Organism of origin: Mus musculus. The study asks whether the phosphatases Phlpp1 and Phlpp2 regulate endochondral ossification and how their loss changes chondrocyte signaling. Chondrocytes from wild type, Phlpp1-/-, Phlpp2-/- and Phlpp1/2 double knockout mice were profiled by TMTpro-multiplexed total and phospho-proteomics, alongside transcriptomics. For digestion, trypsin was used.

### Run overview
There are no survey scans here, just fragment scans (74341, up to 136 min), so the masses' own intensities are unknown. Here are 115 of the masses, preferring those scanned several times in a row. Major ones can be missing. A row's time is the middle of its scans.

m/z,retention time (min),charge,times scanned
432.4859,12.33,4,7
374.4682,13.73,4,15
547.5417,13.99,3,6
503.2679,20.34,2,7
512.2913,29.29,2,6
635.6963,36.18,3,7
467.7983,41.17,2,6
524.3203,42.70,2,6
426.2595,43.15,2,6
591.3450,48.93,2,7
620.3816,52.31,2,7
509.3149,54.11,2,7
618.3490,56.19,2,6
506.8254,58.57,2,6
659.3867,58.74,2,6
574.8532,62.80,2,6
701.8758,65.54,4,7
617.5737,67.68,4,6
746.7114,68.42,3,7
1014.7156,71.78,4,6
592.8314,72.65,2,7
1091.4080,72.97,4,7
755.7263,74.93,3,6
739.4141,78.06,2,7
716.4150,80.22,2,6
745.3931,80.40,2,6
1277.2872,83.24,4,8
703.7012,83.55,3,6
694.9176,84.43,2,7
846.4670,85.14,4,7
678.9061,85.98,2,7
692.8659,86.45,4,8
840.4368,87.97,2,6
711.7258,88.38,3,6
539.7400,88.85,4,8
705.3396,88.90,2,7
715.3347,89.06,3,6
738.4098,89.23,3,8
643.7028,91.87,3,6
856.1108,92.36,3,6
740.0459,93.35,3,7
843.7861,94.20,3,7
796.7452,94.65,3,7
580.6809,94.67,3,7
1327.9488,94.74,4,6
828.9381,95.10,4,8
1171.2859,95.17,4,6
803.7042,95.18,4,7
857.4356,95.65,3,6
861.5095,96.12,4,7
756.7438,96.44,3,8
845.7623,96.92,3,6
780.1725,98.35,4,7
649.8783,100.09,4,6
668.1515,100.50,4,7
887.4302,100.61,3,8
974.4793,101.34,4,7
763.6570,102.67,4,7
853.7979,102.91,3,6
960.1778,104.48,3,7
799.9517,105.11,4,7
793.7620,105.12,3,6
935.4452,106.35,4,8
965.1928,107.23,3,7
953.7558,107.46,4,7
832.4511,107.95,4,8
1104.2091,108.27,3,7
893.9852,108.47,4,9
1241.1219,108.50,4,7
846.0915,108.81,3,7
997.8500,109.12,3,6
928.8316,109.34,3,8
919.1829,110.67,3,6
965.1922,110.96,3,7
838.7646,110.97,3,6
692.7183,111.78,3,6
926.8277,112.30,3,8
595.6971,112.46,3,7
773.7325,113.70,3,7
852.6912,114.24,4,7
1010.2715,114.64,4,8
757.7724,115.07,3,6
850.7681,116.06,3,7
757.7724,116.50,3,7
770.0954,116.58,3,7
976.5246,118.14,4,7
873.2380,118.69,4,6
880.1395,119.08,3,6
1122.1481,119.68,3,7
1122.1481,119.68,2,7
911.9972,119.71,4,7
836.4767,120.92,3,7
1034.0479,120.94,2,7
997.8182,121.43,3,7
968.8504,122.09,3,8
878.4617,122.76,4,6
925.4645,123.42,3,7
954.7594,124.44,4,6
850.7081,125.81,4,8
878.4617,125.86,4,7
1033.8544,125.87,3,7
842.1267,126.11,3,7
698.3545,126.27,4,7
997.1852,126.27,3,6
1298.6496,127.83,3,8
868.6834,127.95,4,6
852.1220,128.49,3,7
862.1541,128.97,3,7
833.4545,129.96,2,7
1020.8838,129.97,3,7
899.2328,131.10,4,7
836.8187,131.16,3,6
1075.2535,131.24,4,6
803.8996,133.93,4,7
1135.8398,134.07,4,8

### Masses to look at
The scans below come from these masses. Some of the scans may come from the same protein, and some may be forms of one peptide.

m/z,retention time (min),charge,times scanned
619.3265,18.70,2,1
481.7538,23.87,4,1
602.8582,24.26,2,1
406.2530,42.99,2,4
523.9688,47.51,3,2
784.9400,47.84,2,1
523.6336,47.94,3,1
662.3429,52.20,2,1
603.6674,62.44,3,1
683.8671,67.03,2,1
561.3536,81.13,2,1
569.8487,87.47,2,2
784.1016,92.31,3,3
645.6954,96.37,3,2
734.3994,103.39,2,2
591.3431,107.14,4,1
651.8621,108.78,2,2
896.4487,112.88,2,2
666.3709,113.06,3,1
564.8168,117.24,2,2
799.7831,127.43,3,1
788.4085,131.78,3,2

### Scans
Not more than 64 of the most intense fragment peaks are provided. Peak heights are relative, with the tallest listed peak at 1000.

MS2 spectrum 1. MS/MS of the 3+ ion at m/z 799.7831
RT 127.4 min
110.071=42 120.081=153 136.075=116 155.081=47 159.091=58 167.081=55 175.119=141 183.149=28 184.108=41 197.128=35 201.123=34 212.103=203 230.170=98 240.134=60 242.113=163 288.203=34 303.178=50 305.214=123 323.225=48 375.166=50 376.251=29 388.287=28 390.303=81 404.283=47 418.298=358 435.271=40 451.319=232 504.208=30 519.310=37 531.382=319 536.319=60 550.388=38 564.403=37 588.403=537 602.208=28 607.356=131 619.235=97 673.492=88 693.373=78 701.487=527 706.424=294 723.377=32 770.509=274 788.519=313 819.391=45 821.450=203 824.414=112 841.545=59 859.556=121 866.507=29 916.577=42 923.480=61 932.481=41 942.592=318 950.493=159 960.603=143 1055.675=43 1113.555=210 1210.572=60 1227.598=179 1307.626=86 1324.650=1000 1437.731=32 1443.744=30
Possible peptides:
* (+304.21)-LIGLSATLPNYEDVATFLR (0.99)
Source protein: U5 small nuclear ribonucleoprotein 200 kDa helicase (Snrnp200, Q6P4T2)
Labelled peaks: 175.119 y1, 288.203 y2, 435.271 y3, 536.319 y4, 607.356 y5, 706.424 y6, 821.450 y7, 950.493 y8, 1113.555 y9, 1227.598 y10, 1324.650 y11, 1437.731 y12, 418.298 b1, 531.382 b2, 588.403 b3, 701.487 b4, 788.519 b5, 859.556 b6, 960.603 b7, 932.481 y8-H2O, 1210.572 y10-NH3, 1307.626 y11-NH3, 770.509 b5-H2O, 841.545 b6-H2O, 942.592 b7-H2O, 1055.675 b8-H2O, 390.303 a1, 673.492 a4, 184.108 internal PN-CO, 201.123 internal LS, 212.103 internal PN, 375.166 internal PNY, 504.208 internal PNYE, 619.235 internal PNYED, 120.081 F immonium, 136.075 Y immonium, 305.214 whole tag

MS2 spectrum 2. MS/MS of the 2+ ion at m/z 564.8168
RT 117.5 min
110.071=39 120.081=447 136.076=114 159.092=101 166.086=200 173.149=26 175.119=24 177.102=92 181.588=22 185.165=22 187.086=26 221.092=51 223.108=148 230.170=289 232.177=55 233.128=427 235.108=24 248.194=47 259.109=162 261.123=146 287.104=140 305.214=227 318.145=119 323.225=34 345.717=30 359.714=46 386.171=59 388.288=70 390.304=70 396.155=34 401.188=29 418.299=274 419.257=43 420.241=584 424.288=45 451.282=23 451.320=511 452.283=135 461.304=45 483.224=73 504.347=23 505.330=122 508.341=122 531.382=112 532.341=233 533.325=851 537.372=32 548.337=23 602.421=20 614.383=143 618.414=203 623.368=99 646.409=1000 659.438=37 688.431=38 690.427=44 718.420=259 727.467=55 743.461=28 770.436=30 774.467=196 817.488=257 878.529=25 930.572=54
Possible peptides:
* (+304.21)-DLLPYGF (0.98)
Source protein: U5 small nuclear ribonucleoprotein 200 kDa helicase (Snrnp200, Q6P4T2)
Labelled peaks: 166.086 y1, 223.108 y2, 386.171 y3, 483.224 y4, 420.241 b1, 533.325 b2, 646.409 b3, 743.461 b4, 505.330 a2, 618.414 a3, 221.092 internal YG, 233.128 internal PY-CO, 261.123 internal PY, 318.145 internal PYG, 120.081 F immonium, 136.076 Y immonium, 305.214 whole tag

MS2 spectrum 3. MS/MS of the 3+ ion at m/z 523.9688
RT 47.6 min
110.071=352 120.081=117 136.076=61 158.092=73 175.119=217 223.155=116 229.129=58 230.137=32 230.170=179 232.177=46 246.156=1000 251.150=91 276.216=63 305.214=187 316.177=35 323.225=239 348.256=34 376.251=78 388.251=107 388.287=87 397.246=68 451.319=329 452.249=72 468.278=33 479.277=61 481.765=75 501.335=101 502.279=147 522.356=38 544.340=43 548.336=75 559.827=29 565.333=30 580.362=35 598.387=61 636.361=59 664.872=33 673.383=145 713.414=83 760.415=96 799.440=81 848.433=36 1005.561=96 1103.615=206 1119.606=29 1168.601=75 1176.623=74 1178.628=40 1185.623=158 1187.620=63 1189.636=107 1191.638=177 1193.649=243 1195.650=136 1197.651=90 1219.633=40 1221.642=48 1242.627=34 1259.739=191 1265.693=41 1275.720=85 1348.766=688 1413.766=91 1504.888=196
Possible peptides:
* (+304.21)-APAEPPATNVAAR selected as M+1 (0.90)
Source protein: Zinc finger protein 592 (Znf592, Q8BHZ4)
Labelled peaks: 175.119 y1, 246.156 y2, 316.177 y6++, 799.440 y8, 376.251 b1, 544.340 b3, 673.383 b4, 158.092 y1-NH3, 229.129 y2-NH3, 348.256 a1, 305.214 whole tag

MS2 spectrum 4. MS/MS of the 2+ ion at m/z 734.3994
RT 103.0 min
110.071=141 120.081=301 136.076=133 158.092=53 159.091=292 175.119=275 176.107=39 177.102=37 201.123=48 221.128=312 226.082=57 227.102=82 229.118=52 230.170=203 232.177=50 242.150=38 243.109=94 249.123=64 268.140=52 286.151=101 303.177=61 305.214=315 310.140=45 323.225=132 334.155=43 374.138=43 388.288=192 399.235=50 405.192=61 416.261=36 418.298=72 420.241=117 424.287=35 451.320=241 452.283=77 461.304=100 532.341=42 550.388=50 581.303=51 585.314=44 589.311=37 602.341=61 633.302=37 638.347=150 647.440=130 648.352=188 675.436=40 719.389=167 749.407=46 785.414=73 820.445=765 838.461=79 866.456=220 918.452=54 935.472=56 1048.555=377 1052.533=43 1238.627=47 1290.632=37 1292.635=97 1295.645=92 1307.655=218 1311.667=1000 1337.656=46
Possible peptides:
* (+304.21)-DIDAFWLQR (0.99)
Source protein: U5 small nuclear ribonucleoprotein 200 kDa helicase (Snrnp200, Q6P4T2)
Labelled peaks: 175.119 y1, 303.177 y2, 416.261 y3, 602.341 y4, 749.407 y5, 820.445 y6, 935.472 y7, 1048.555 y8, 420.241 b1, 648.352 b3, 719.389 b4, 866.456 b5, 1052.533 b6, 158.092 y1-NH3, 286.151 y2-NH3, 399.235 y3-NH3, 585.314 y4-NH3, 918.452 y7-NH3, 838.461 a5, 405.192 internal AFW, 120.081 F immonium, 159.091 W immonium, 305.214 whole tag

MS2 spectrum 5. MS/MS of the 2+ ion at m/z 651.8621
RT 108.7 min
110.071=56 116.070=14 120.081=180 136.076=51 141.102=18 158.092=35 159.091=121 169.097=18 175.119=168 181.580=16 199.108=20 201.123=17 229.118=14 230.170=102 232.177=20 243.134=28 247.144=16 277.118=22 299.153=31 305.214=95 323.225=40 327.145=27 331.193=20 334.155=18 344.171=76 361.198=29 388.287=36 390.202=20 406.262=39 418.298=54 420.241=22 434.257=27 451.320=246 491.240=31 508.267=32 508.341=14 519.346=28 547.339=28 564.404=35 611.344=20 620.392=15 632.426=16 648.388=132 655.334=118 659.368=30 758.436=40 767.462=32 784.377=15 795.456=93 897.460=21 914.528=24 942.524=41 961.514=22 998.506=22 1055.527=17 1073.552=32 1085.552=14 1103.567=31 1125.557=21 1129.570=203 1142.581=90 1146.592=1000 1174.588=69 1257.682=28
Possible peptides:
* (+304.21)-TLEFFWR (0.99)
Source protein: Alpha-mannosidase 2 (Man2a1, P27046)
Labelled peaks: 175.119 y1, 361.198 y2, 508.267 y3, 655.334 y4, 784.377 y5, 897.460 y6, 406.262 b1, 519.346 b2, 648.388 b3, 795.456 b4, 942.524 b5, 158.092 y1-NH3, 344.171 y2-NH3, 491.240 y3-NH3, 620.392 a3, 767.462 a4, 914.528 a5, 390.202 internal LEF, 120.081 F immonium, 159.091 W immonium, 305.214 whole tag

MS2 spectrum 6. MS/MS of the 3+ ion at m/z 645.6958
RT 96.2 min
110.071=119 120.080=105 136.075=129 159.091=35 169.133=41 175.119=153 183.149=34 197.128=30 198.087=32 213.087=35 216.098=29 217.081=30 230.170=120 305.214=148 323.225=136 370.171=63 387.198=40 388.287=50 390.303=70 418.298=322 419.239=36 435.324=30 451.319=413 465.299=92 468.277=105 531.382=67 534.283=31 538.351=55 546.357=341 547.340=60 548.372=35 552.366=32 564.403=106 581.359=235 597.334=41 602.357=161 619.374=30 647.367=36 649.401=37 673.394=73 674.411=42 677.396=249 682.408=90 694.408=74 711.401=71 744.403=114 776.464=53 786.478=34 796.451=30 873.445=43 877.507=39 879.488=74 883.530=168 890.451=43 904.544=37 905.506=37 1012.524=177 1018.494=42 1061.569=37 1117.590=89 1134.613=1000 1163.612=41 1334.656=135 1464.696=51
Possible peptides:
* (+304.21)-YITNTDVLEMK(+304.21) (0.99)
Source protein: Transmembrane emp24 domain-containing protein 5 (Tmed5, Q9CXE7)
Labelled peaks: 451.319 y1, 711.401 y3, 468.277 b1, 581.359 b2, 682.408 b3, 796.451 b4, 1012.524 b6, 879.488 b5-H2O, 136.075 Y immonium, 305.214 whole tag

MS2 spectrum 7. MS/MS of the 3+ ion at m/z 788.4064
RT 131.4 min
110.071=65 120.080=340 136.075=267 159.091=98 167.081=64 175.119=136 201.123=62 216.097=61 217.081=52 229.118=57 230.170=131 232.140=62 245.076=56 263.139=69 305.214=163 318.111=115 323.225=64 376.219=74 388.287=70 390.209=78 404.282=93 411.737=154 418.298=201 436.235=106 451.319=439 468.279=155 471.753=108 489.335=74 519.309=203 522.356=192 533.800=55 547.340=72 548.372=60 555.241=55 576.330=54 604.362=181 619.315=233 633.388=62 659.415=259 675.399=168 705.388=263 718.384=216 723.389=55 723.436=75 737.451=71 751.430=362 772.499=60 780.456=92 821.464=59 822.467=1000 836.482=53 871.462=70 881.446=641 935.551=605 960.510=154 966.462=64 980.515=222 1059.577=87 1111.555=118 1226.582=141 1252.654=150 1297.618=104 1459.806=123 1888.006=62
Possible peptides:
* (+304.21)-LEGFALMADMVYVTQSAGR (0.99)
Source protein: U5 small nuclear ribonucleoprotein 200 kDa helicase (Snrnp200, Q6P4T2)
Labelled peaks: 175.119 y1, 232.140 y2, 390.209 y4, 619.315 y6, 718.384 y7, 881.446 y8, 980.515 y9, 1111.555 y10, 1226.582 y11, 1297.618 y12, 418.298 b1, 547.340 b2, 604.362 b3, 751.430 b4, 822.467 b5, 935.551 b6, 1252.654 b9, 723.436 a4, 201.123 internal VT, 216.097 internal QS, 263.139 internal VY, 318.111 internal MAD, 120.080 F immonium, 136.075 Y immonium, 305.214 whole tag

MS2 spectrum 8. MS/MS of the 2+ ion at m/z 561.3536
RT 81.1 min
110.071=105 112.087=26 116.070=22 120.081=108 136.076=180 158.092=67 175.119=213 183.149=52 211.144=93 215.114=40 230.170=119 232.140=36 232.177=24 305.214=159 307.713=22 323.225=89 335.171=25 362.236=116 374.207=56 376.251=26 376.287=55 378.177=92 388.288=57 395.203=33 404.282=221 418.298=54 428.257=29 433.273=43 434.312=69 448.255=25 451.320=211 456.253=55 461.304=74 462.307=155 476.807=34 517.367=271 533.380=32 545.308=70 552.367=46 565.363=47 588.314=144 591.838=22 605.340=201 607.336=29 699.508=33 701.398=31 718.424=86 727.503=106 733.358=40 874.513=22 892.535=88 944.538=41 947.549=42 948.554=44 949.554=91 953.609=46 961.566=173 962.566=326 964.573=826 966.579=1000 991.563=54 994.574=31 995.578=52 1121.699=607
Possible peptides:
* (+304.21)-VIPLYGR (0.99)
Source protein: E3 ubiquitin-protein ligase RNF185 (Rnf185, Q91YT2)
Labelled peaks: 175.119 y1, 232.140 y2, 395.203 y3, 605.340 y5, 718.424 y6, 404.282 b1, 517.367 b2, 727.503 b4, 158.092 y1-NH3, 215.114 y2-NH3, 378.177 y3-NH3, 588.314 y5-NH3, 701.398 y6-NH3, 376.287 a1, 699.508 a4, 1121.699 prec, 374.207 internal PLY, 112.087 R-NH3 immonium, 136.076 Y immonium, 305.214 whole tag

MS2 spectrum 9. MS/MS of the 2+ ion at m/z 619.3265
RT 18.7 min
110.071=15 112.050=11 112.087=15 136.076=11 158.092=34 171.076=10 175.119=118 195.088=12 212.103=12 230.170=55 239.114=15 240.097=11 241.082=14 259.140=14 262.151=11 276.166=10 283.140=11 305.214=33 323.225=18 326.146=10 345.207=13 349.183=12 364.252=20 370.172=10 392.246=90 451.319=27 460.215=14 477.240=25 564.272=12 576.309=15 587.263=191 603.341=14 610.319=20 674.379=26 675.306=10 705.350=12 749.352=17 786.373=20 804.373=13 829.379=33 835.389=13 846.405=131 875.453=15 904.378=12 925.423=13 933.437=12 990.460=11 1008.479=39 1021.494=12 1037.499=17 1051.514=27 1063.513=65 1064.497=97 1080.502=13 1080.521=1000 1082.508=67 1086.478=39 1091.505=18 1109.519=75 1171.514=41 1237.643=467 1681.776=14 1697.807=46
Possible peptides:
* (+304.21)-SPGGASGGSTR (0.99)
Labelled peaks: 175.119 y1, 276.166 y2, 477.240 y5, 564.272 y6, 749.352 y9, 846.405 y10, 392.246 b1, 603.341 b4, 674.379 b5, 875.453 b8, 158.092 y1-NH3, 259.140 y2-NH3, 460.215 y5-NH3, 675.306 y8-NH3, 829.379 y10-NH3, 364.252 a1, 610.319 prec-H2O++, 1237.643 prec, 112.087 R-NH3 immonium, 305.214 whole tag

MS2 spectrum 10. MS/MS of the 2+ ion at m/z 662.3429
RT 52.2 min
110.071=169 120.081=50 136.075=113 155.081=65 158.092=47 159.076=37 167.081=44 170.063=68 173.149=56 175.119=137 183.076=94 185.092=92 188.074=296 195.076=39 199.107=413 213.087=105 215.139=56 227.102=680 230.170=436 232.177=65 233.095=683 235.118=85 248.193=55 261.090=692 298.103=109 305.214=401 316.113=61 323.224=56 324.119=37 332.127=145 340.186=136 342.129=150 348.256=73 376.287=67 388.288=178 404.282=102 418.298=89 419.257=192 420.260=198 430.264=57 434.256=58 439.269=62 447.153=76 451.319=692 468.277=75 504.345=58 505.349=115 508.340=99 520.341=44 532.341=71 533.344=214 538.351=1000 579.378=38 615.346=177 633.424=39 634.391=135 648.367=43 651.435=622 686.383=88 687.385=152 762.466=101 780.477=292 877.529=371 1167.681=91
Possible peptides:
* MEADPELSK(+304.21) (0.99)
Source protein: U5 small nuclear ribonucleoprotein 200 kDa helicase (Snrnp200, Q6P4T2)
Labelled peaks: 451.319 y1, 538.351 y2, 651.435 y3, 780.477 y4, 877.529 y5, 439.269 y5++, 261.090 b2, 332.127 b3, 447.153 b4, 520.341 y2-H2O, 633.424 y3-H2O, 762.466 y4-H2O, 430.264 y5-H2O++, 233.095 a2, 185.092 internal DP-CO, 199.107 internal PE-CO, 213.087 internal DP, 227.102 internal PE, 298.103 internal EAD-H2O, 316.113 internal EAD, 324.119 internal DPE-H2O, 340.186 internal PEL, 342.129 internal DPE, 305.214 whole tag

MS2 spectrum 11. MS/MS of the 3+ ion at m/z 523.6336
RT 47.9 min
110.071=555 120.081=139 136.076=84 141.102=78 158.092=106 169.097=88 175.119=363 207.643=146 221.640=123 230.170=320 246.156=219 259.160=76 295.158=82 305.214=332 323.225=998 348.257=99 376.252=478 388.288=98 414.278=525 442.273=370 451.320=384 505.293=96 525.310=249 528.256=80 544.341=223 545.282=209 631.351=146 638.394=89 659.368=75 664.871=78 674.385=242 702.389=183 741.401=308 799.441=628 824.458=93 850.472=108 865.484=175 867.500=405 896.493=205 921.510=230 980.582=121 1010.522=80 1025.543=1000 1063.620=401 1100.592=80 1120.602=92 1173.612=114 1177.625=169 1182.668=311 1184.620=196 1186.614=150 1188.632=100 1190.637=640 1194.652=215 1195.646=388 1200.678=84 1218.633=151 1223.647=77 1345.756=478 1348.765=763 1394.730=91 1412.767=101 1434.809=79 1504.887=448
Possible peptides:
* (+304.21)-APAEPPATNVAAR (0.90)
Source protein: Zinc finger protein 592 (Znf592, Q8BHZ4)
Labelled peaks: 175.119 y1, 246.156 y2, 631.351 y6, 702.389 y7, 799.441 y8, 896.493 y9, 1025.543 y10, 376.252 b1, 544.341 b3, 158.092 y1-NH3, 348.257 a1, 305.214 whole tag

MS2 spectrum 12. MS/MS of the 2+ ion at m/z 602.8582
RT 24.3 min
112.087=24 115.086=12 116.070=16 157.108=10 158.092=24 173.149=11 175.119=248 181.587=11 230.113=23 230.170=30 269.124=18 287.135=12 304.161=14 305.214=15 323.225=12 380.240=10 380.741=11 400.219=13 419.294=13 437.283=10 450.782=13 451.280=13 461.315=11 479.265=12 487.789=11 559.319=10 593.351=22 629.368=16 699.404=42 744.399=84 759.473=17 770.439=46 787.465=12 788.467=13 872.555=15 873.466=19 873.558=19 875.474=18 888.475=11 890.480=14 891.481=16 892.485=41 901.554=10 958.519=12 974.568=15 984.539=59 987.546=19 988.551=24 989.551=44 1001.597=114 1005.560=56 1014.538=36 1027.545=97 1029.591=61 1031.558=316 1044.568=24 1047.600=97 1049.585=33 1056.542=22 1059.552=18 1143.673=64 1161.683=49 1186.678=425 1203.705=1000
Possible peptides:
* (+304.21)-RGQAALER (0.90)
Source protein: Large ribosomal subunit protein uL13 (Rpl13a, P19253)
Labelled peaks: 175.119 y1, 304.161 y2, 559.319 y5, 744.399 y7, 461.315 b1, 788.467 b5, 901.554 b6, 451.280 b6++, 157.108 y1-H2O, 158.092 y1-NH3, 287.135 y2-NH3, 400.219 y3-NH3, 629.368 b3-NH3, 873.558 a6, 112.087 R-NH3 immonium, 305.214 whole tag

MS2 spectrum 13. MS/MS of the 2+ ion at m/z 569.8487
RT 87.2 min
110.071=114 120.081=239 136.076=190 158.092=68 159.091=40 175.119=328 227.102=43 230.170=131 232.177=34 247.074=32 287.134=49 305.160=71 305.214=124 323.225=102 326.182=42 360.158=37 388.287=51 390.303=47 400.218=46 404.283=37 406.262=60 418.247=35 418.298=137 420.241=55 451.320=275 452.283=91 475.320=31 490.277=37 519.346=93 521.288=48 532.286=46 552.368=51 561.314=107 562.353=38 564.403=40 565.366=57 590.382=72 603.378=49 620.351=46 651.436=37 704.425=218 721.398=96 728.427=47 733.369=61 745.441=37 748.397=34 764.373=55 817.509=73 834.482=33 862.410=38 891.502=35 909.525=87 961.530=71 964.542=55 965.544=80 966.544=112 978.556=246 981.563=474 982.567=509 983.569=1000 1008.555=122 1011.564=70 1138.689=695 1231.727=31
Possible peptides:
* (+304.21)-ITANLFR (0.95)
Source protein: Alpha-mannosidase 2 (Man2a1, P27046) (or a close relative)
Labelled peaks: 175.119 y1, 620.351 y5, 721.398 y6, 418.298 b1, 519.346 b2, 590.382 b3, 704.425 b4, 817.509 b5, 158.092 y1-NH3, 305.160 y2-NH3, 418.247 y3-NH3, 532.286 y4-NH3, 390.303 a1, 1138.689 prec, 287.134 internal TAN, 400.218 internal TANL, 120.081 F immonium, 305.214 whole tag

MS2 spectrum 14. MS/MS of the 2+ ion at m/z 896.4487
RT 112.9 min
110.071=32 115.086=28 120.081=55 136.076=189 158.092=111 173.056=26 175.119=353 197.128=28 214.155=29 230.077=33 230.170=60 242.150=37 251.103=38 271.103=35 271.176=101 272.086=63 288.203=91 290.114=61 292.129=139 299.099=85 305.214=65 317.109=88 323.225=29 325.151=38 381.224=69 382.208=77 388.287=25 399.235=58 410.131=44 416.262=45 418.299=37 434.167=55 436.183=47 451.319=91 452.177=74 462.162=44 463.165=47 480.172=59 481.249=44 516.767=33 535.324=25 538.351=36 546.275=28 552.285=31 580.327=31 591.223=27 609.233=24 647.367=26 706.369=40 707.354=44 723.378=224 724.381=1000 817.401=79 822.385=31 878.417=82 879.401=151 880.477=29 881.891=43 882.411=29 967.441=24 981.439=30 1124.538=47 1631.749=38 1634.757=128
Possible peptides:
* (+304.21)-TFDLEAMFEQTR (0.90)
Source protein: WD repeat-containing protein 70 (Wdr70, Q3TWF6)
Labelled peaks: 175.119 y1, 882.411 y7, 1124.538 y9, 158.092 y1-NH3, 535.324 b2-H2O, 120.081 F immonium, 305.214 whole tag

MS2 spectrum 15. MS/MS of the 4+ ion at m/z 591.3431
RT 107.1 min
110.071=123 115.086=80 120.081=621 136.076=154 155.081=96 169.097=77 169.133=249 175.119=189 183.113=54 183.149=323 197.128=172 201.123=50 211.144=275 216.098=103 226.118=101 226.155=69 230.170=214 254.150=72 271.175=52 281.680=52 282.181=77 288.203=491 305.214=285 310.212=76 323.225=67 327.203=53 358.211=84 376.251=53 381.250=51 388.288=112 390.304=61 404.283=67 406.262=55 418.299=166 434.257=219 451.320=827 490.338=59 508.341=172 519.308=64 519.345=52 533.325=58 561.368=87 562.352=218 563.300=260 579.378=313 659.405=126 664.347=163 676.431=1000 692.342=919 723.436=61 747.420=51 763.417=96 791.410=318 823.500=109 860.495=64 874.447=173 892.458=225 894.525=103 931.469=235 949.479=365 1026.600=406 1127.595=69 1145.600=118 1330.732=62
Possible peptides:
* (+304.21)-EEEVTGPVIAPLFPQK(+304.21) (0.99)
Source protein: U5 small nuclear ribonucleoprotein 200 kDa helicase (Snrnp200, Q6P4T2)
Labelled peaks: 451.320 y1, 579.378 y2, 676.431 y3, 823.500 y4, 434.257 b1, 563.300 b2, 692.342 b3, 791.410 b4, 892.458 b5, 949.479 b6, 1145.600 b8, 561.368 y2-H2O, 562.352 y2-NH3, 281.680 y2-NH3++, 659.405 y3-NH3, 874.447 b5-H2O, 931.469 b6-H2O, 1127.595 b8-H2O, 406.262 a1, 664.347 a3, 763.417 a4, 155.081 internal GP, 169.097 internal AP, 169.133 internal PV-CO, 183.113 internal VT-H2O, 183.149 internal PL-CO, 197.128 internal PV, 201.123 internal VT, 211.144 internal PL, 226.118 internal PQ, 254.150 internal GPV, 282.181 internal IAP, 310.212 internal PVI, 358.211 internal PLF, 381.250 internal PVIA, 120.081 F immonium, 305.214 whole tag

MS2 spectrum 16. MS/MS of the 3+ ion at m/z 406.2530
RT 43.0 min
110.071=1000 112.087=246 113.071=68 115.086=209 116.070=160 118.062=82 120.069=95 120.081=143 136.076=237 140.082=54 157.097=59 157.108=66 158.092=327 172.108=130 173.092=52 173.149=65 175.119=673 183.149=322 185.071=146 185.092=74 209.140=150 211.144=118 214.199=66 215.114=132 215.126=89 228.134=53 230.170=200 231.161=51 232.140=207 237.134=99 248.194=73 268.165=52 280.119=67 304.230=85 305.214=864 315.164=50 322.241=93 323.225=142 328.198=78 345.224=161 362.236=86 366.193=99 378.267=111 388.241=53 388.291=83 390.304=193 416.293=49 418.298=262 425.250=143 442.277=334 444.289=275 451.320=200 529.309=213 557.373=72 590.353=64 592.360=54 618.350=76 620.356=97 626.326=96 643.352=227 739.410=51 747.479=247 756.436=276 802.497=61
Possible peptides:
* (+304.21)-RLNSPIGR (0.99)
Source protein: DNA-directed RNA polymerase II subunit RPB2 (Polr2b, Q8CFI7)
Labelled peaks: 175.119 y1, 232.140 y2, 345.224 y3, 442.277 y4, 529.309 y5, 643.352 y6, 756.436 y7, 231.161 b1++, 388.241 b4++, 157.108 y1-H2O, 158.092 y1-NH3, 215.114 y2-NH3, 328.198 y3-NH3, 425.250 y4-NH3, 626.326 y6-NH3, 739.410 y7-NH3, 557.373 b2-NH3, 268.165 internal PIG, 315.164 internal LNS, 112.087 R-NH3 immonium, 305.214 whole tag

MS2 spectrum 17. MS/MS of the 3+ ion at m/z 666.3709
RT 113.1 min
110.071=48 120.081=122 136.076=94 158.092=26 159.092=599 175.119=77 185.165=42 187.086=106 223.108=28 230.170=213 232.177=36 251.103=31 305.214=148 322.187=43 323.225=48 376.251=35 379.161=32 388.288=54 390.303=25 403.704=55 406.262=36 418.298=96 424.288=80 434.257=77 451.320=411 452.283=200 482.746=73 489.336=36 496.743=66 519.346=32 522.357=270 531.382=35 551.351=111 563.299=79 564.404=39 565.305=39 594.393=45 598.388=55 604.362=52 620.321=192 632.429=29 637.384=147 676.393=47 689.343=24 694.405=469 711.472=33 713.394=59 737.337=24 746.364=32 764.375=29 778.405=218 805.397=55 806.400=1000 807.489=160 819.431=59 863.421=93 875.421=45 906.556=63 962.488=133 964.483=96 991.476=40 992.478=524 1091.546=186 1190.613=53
Possible peptides:
* (+304.21)-EEGWWVVIGDAK(+304.21) (0.99)
Source protein: U5 small nuclear ribonucleoprotein 200 kDa helicase (Snrnp200, Q6P4T2)
Labelled peaks: 451.320 y1, 522.357 y2, 637.384 y3, 694.405 y4, 807.489 y5, 906.556 y6, 434.257 b1, 563.299 b2, 620.321 b3, 806.400 b4, 992.478 b5, 1091.546 b6, 1190.613 b7, 676.393 y4-H2O, 406.262 a1, 778.405 a4, 964.483 a5, 159.092 W immonium, 305.214 whole tag

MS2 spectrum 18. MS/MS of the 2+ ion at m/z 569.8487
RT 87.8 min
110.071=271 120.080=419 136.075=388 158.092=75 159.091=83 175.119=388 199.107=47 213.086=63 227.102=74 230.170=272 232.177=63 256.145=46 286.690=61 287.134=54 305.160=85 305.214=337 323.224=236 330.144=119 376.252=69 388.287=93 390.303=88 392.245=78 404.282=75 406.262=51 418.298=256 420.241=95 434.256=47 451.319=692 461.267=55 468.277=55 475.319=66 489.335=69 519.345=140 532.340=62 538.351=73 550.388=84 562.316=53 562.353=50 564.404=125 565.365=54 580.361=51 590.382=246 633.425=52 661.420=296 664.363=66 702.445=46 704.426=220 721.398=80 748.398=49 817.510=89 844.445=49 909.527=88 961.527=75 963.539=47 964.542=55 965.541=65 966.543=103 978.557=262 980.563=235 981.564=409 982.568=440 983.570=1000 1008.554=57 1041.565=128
The same precursor as scan 13. Recurring here: scan 13's b1, b2, b3, b4, b5, y1 and y6.
Possible peptides:
* (+304.21)-ITANLFR (0.90)
Source protein: Alpha-mannosidase 2 (Man2a1, P27046) (or a close relative)
Labelled peaks: 175.119 y1, 721.398 y6, 418.298 b1, 519.345 b2, 590.382 b3, 704.426 b4, 817.510 b5, 158.092 y1-NH3, 305.160 y2-NH3, 390.303 a1, 287.134 internal TAN, 120.080 F immonium, 305.214 whole tag

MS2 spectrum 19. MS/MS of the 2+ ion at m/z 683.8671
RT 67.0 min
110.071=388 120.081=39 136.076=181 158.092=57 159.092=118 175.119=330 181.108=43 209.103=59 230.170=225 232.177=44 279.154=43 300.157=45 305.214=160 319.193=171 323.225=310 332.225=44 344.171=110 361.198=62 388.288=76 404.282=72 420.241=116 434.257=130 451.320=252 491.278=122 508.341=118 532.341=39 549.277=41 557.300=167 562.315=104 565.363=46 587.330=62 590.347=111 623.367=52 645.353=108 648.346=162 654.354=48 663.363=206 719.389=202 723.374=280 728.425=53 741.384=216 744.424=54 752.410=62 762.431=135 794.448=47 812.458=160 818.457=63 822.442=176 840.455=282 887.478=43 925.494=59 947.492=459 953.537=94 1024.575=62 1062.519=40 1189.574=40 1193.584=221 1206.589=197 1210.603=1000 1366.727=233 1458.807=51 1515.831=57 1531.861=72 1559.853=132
Possible peptides:
* (+304.21)-DAVEVSTWR (0.99)
Source protein: Integrator complex subunit 9 (Ints9, Q8K114)
Labelled peaks: 175.119 y1, 361.198 y2, 549.277 y4, 648.346 y5, 947.492 y8, 420.241 b1, 491.278 b2, 590.347 b3, 719.389 b4, 818.457 b5, 158.092 y1-NH3, 344.171 y2-NH3, 887.478 b6-H2O, 1366.727 prec, 300.157 internal AVE, 159.092 W immonium, 305.214 whole tag

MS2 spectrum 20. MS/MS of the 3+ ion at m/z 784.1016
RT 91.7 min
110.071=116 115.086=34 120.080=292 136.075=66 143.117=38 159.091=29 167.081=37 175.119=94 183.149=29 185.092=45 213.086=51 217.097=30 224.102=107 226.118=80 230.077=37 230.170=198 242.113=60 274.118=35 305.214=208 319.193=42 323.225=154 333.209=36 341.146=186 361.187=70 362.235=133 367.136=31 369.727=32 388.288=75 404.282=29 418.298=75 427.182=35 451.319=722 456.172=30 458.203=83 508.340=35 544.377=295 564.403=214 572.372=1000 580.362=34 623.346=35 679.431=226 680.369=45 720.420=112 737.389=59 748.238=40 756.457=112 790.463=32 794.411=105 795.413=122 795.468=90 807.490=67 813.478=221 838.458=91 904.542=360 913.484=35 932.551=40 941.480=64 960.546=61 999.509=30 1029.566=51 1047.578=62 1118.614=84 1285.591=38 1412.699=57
Possible peptides:
* (+304.21)-GPLPSGFSAVNDPQDIK(+304.21) (0.99)
Source protein: Multivesicular body subunit 12A (Mvb12a, Q78HU3)
Labelled peaks: 451.319 y1, 564.403 y2, 679.431 y3, 807.490 y4, 904.542 y5, 362.235 b1, 572.372 b3, 756.457 b5, 813.478 b6, 960.546 b7, 1047.578 b8, 1118.614 b9, 790.463 y4-NH3, 795.468 b6-H2O, 1029.566 b8-H2O, 544.377 a3, 932.551 a7, 167.081 internal PS-H2O, 185.092 internal PS, 213.086 internal DP, 224.102 internal PSG-H2O, 226.118 internal PQ, 230.077 internal ND, 242.113 internal PSG, 341.146 internal DPQ, 456.172 internal DPQD, 120.080 F immonium, 305.214 whole tag

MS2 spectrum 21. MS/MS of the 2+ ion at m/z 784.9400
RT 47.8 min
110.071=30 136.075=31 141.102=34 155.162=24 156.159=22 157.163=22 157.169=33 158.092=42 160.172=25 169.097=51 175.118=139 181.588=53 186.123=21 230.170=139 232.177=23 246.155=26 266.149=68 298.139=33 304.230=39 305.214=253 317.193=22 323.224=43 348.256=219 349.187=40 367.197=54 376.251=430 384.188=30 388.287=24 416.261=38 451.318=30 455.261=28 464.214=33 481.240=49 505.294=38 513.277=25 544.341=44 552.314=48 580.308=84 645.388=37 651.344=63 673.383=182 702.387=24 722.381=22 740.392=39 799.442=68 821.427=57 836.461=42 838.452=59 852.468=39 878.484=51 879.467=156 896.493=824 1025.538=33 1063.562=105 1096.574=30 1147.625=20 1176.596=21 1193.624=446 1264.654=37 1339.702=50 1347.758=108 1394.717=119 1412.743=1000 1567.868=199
Same neutral mass as scan 11, at another charge and at about the same time. Recurring here: scan 11's b1, b3, y1, y2, y7, y8, y9 and y10.
Possible peptides:
* (+304.21)-APAEPPATNVAAR (0.99)
Source protein: Zinc finger protein 592 (Znf592, Q8BHZ4)
Labelled peaks: 175.118 y1, 246.155 y2, 317.193 y3, 416.261 y4, 702.387 y7, 799.442 y8, 896.493 y9, 1025.538 y10, 513.277 y10++, 1096.574 y11, 1193.624 y12, 376.251 b1, 544.341 b3, 673.383 b4, 158.092 y1-NH3, 878.484 y9-H2O, 879.467 y9-NH3, 1176.596 y12-NH3, 348.256 a1, 645.388 a4, 141.102 internal PA-CO, 169.097 internal PA, 266.149 internal PPA, 298.139 internal PAE, 367.197 internal PPAT, 384.188 internal PATN, 481.240 internal PPATN, 580.308 internal PPATNV, 305.214 whole tag

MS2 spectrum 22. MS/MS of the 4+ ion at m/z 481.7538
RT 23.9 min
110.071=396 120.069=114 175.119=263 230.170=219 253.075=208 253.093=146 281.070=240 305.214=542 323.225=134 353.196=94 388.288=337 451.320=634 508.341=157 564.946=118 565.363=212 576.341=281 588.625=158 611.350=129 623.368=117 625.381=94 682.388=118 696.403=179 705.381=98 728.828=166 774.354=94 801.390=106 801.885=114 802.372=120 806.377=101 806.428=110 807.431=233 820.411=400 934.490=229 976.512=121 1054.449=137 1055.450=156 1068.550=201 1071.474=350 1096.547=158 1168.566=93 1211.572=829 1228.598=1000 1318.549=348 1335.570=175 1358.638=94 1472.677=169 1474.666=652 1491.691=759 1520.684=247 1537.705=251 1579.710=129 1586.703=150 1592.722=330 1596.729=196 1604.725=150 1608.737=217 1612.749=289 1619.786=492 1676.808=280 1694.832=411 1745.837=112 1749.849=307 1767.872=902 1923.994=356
Possible peptides:
* (+304.21)-RDEDRHDMNK(+304.21) (0.99)
Source protein: U5 small nuclear ribonucleoprotein 200 kDa helicase (Snrnp200, Q6P4T2)
Labelled peaks: 451.320 y1, 565.363 y2, 696.403 y3, 576.341 b2, 705.381 b3, 353.196 b3++, 820.411 b4, 976.512 b5, 1228.598 b7, 1096.547 b6-NH3, 1211.572 b7-NH3, 728.828 b9-NH3++, 1923.994 prec, 110.071 H immonium, 305.214 whole tag

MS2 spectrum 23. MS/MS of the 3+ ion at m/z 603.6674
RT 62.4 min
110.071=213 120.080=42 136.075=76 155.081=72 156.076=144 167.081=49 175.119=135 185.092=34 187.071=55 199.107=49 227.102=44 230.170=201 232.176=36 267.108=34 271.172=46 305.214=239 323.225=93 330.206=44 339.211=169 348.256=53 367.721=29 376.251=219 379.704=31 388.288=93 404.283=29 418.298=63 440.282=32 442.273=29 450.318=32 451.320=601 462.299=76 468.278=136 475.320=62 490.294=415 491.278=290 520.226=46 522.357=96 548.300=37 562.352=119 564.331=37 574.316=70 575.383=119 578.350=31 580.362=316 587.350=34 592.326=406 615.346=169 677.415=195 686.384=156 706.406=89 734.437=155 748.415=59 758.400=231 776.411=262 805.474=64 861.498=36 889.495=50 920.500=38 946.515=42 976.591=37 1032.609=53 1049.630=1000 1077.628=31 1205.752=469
Possible peptides:
* (+304.21)-ADTPSLGEGPEK(+304.21) (0.99)
Source protein: Syntaxin-binding protein 2 (Stxbp2, Q64324)
Labelled peaks: 451.320 y1, 580.362 y2, 677.415 y3, 339.211 y3++, 734.437 y4, 367.721 y4++, 920.500 y6, 376.251 b1, 491.278 b2, 592.326 b3, 776.411 b5, 889.495 b6, 946.515 b7, 562.352 y2-H2O, 330.206 y3-H2O++, 574.316 b3-H2O, 758.400 b5-H2O, 348.256 a1, 564.331 a3, 748.415 a5, 861.498 a6, 305.214 whole tag

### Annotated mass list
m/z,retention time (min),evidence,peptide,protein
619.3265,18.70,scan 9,(+304.21)-SPGGASGGSTR,-
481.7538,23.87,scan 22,(+304.21)-RDEDRHDMNK(+304.21),Snrnp200
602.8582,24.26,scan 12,(+304.21)-RGQAALER,Rpl13a
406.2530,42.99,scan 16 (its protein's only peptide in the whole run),(+304.21)-RLNSPIGR,Polr2b (rests on one peptide)
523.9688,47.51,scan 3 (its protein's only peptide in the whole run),(+304.21)-APAEPPATNVAAR selected as M+1,Znf592 (rests on one peptide)
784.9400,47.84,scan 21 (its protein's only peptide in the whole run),(+304.21)-APAEPPATNVAAR,Znf592 (rests on one peptide)
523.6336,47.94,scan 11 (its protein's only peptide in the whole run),(+304.21)-APAEPPATNVAAR,Znf592 (rests on one peptide)
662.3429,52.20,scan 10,MEADPELSK(+304.21),Snrnp200
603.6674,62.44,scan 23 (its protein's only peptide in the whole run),(+304.21)-ADTPSLGEGPEK(+304.21),Stxbp2 (rests on one peptide)
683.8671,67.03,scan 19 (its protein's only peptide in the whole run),(+304.21)-DAVEVSTWR,Ints9 (rests on one peptide)
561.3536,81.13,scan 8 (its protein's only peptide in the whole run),(+304.21)-VIPLYGR,Rnf185 (rests on one peptide)
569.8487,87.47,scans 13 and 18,(+304.21)-ITANLFR,Man2a1 (or a close relative)
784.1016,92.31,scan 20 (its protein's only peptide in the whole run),(+304.21)-GPLPSGFSAVNDPQDIK(+304.21),Mvb12a (rests on one peptide)
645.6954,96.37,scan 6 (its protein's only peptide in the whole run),(+304.21)-YITNTDVLEMK(+304.21),Tmed5 (rests on one peptide)
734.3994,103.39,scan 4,(+304.21)-DIDAFWLQR,Snrnp200
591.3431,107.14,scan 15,(+304.21)-EEEVTGPVIAPLFPQK(+304.21),Snrnp200
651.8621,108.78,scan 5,(+304.21)-TLEFFWR,Man2a1
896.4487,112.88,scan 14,(+304.21)-TFDLEAMFEQTR,Wdr70
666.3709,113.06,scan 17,(+304.21)-EEGWWVVIGDAK(+304.21),Snrnp200
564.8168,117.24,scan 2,(+304.21)-DLLPYGF,Snrnp200
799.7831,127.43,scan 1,(+304.21)-LIGLSATLPNYEDVATFLR,Snrnp200
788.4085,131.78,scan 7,(+304.21)-LEGFALMADMVYVTQSAGR,Snrnp200

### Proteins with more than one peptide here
- Scans 1, 2, 4, 7, 10, 15, 17 and 22: 8 peptides of U5 small nuclear ribonucleoprotein 200 kDa helicase (Snrnp200, Q6P4T2). These scans cover residues 74-83, 262-270, 350-358, 648-666, 776-782, 1072-1090, 2044-2059 and 2061-2072 of its 2136 residues.
- Scans 5, 13 and 18: 2 peptides of Alpha-mannosidase 2 (Man2a1, P27046). These scans cover residues 326-332 and 976-982 of its 1150 residues. 1 of the peptides could also come from a close relative.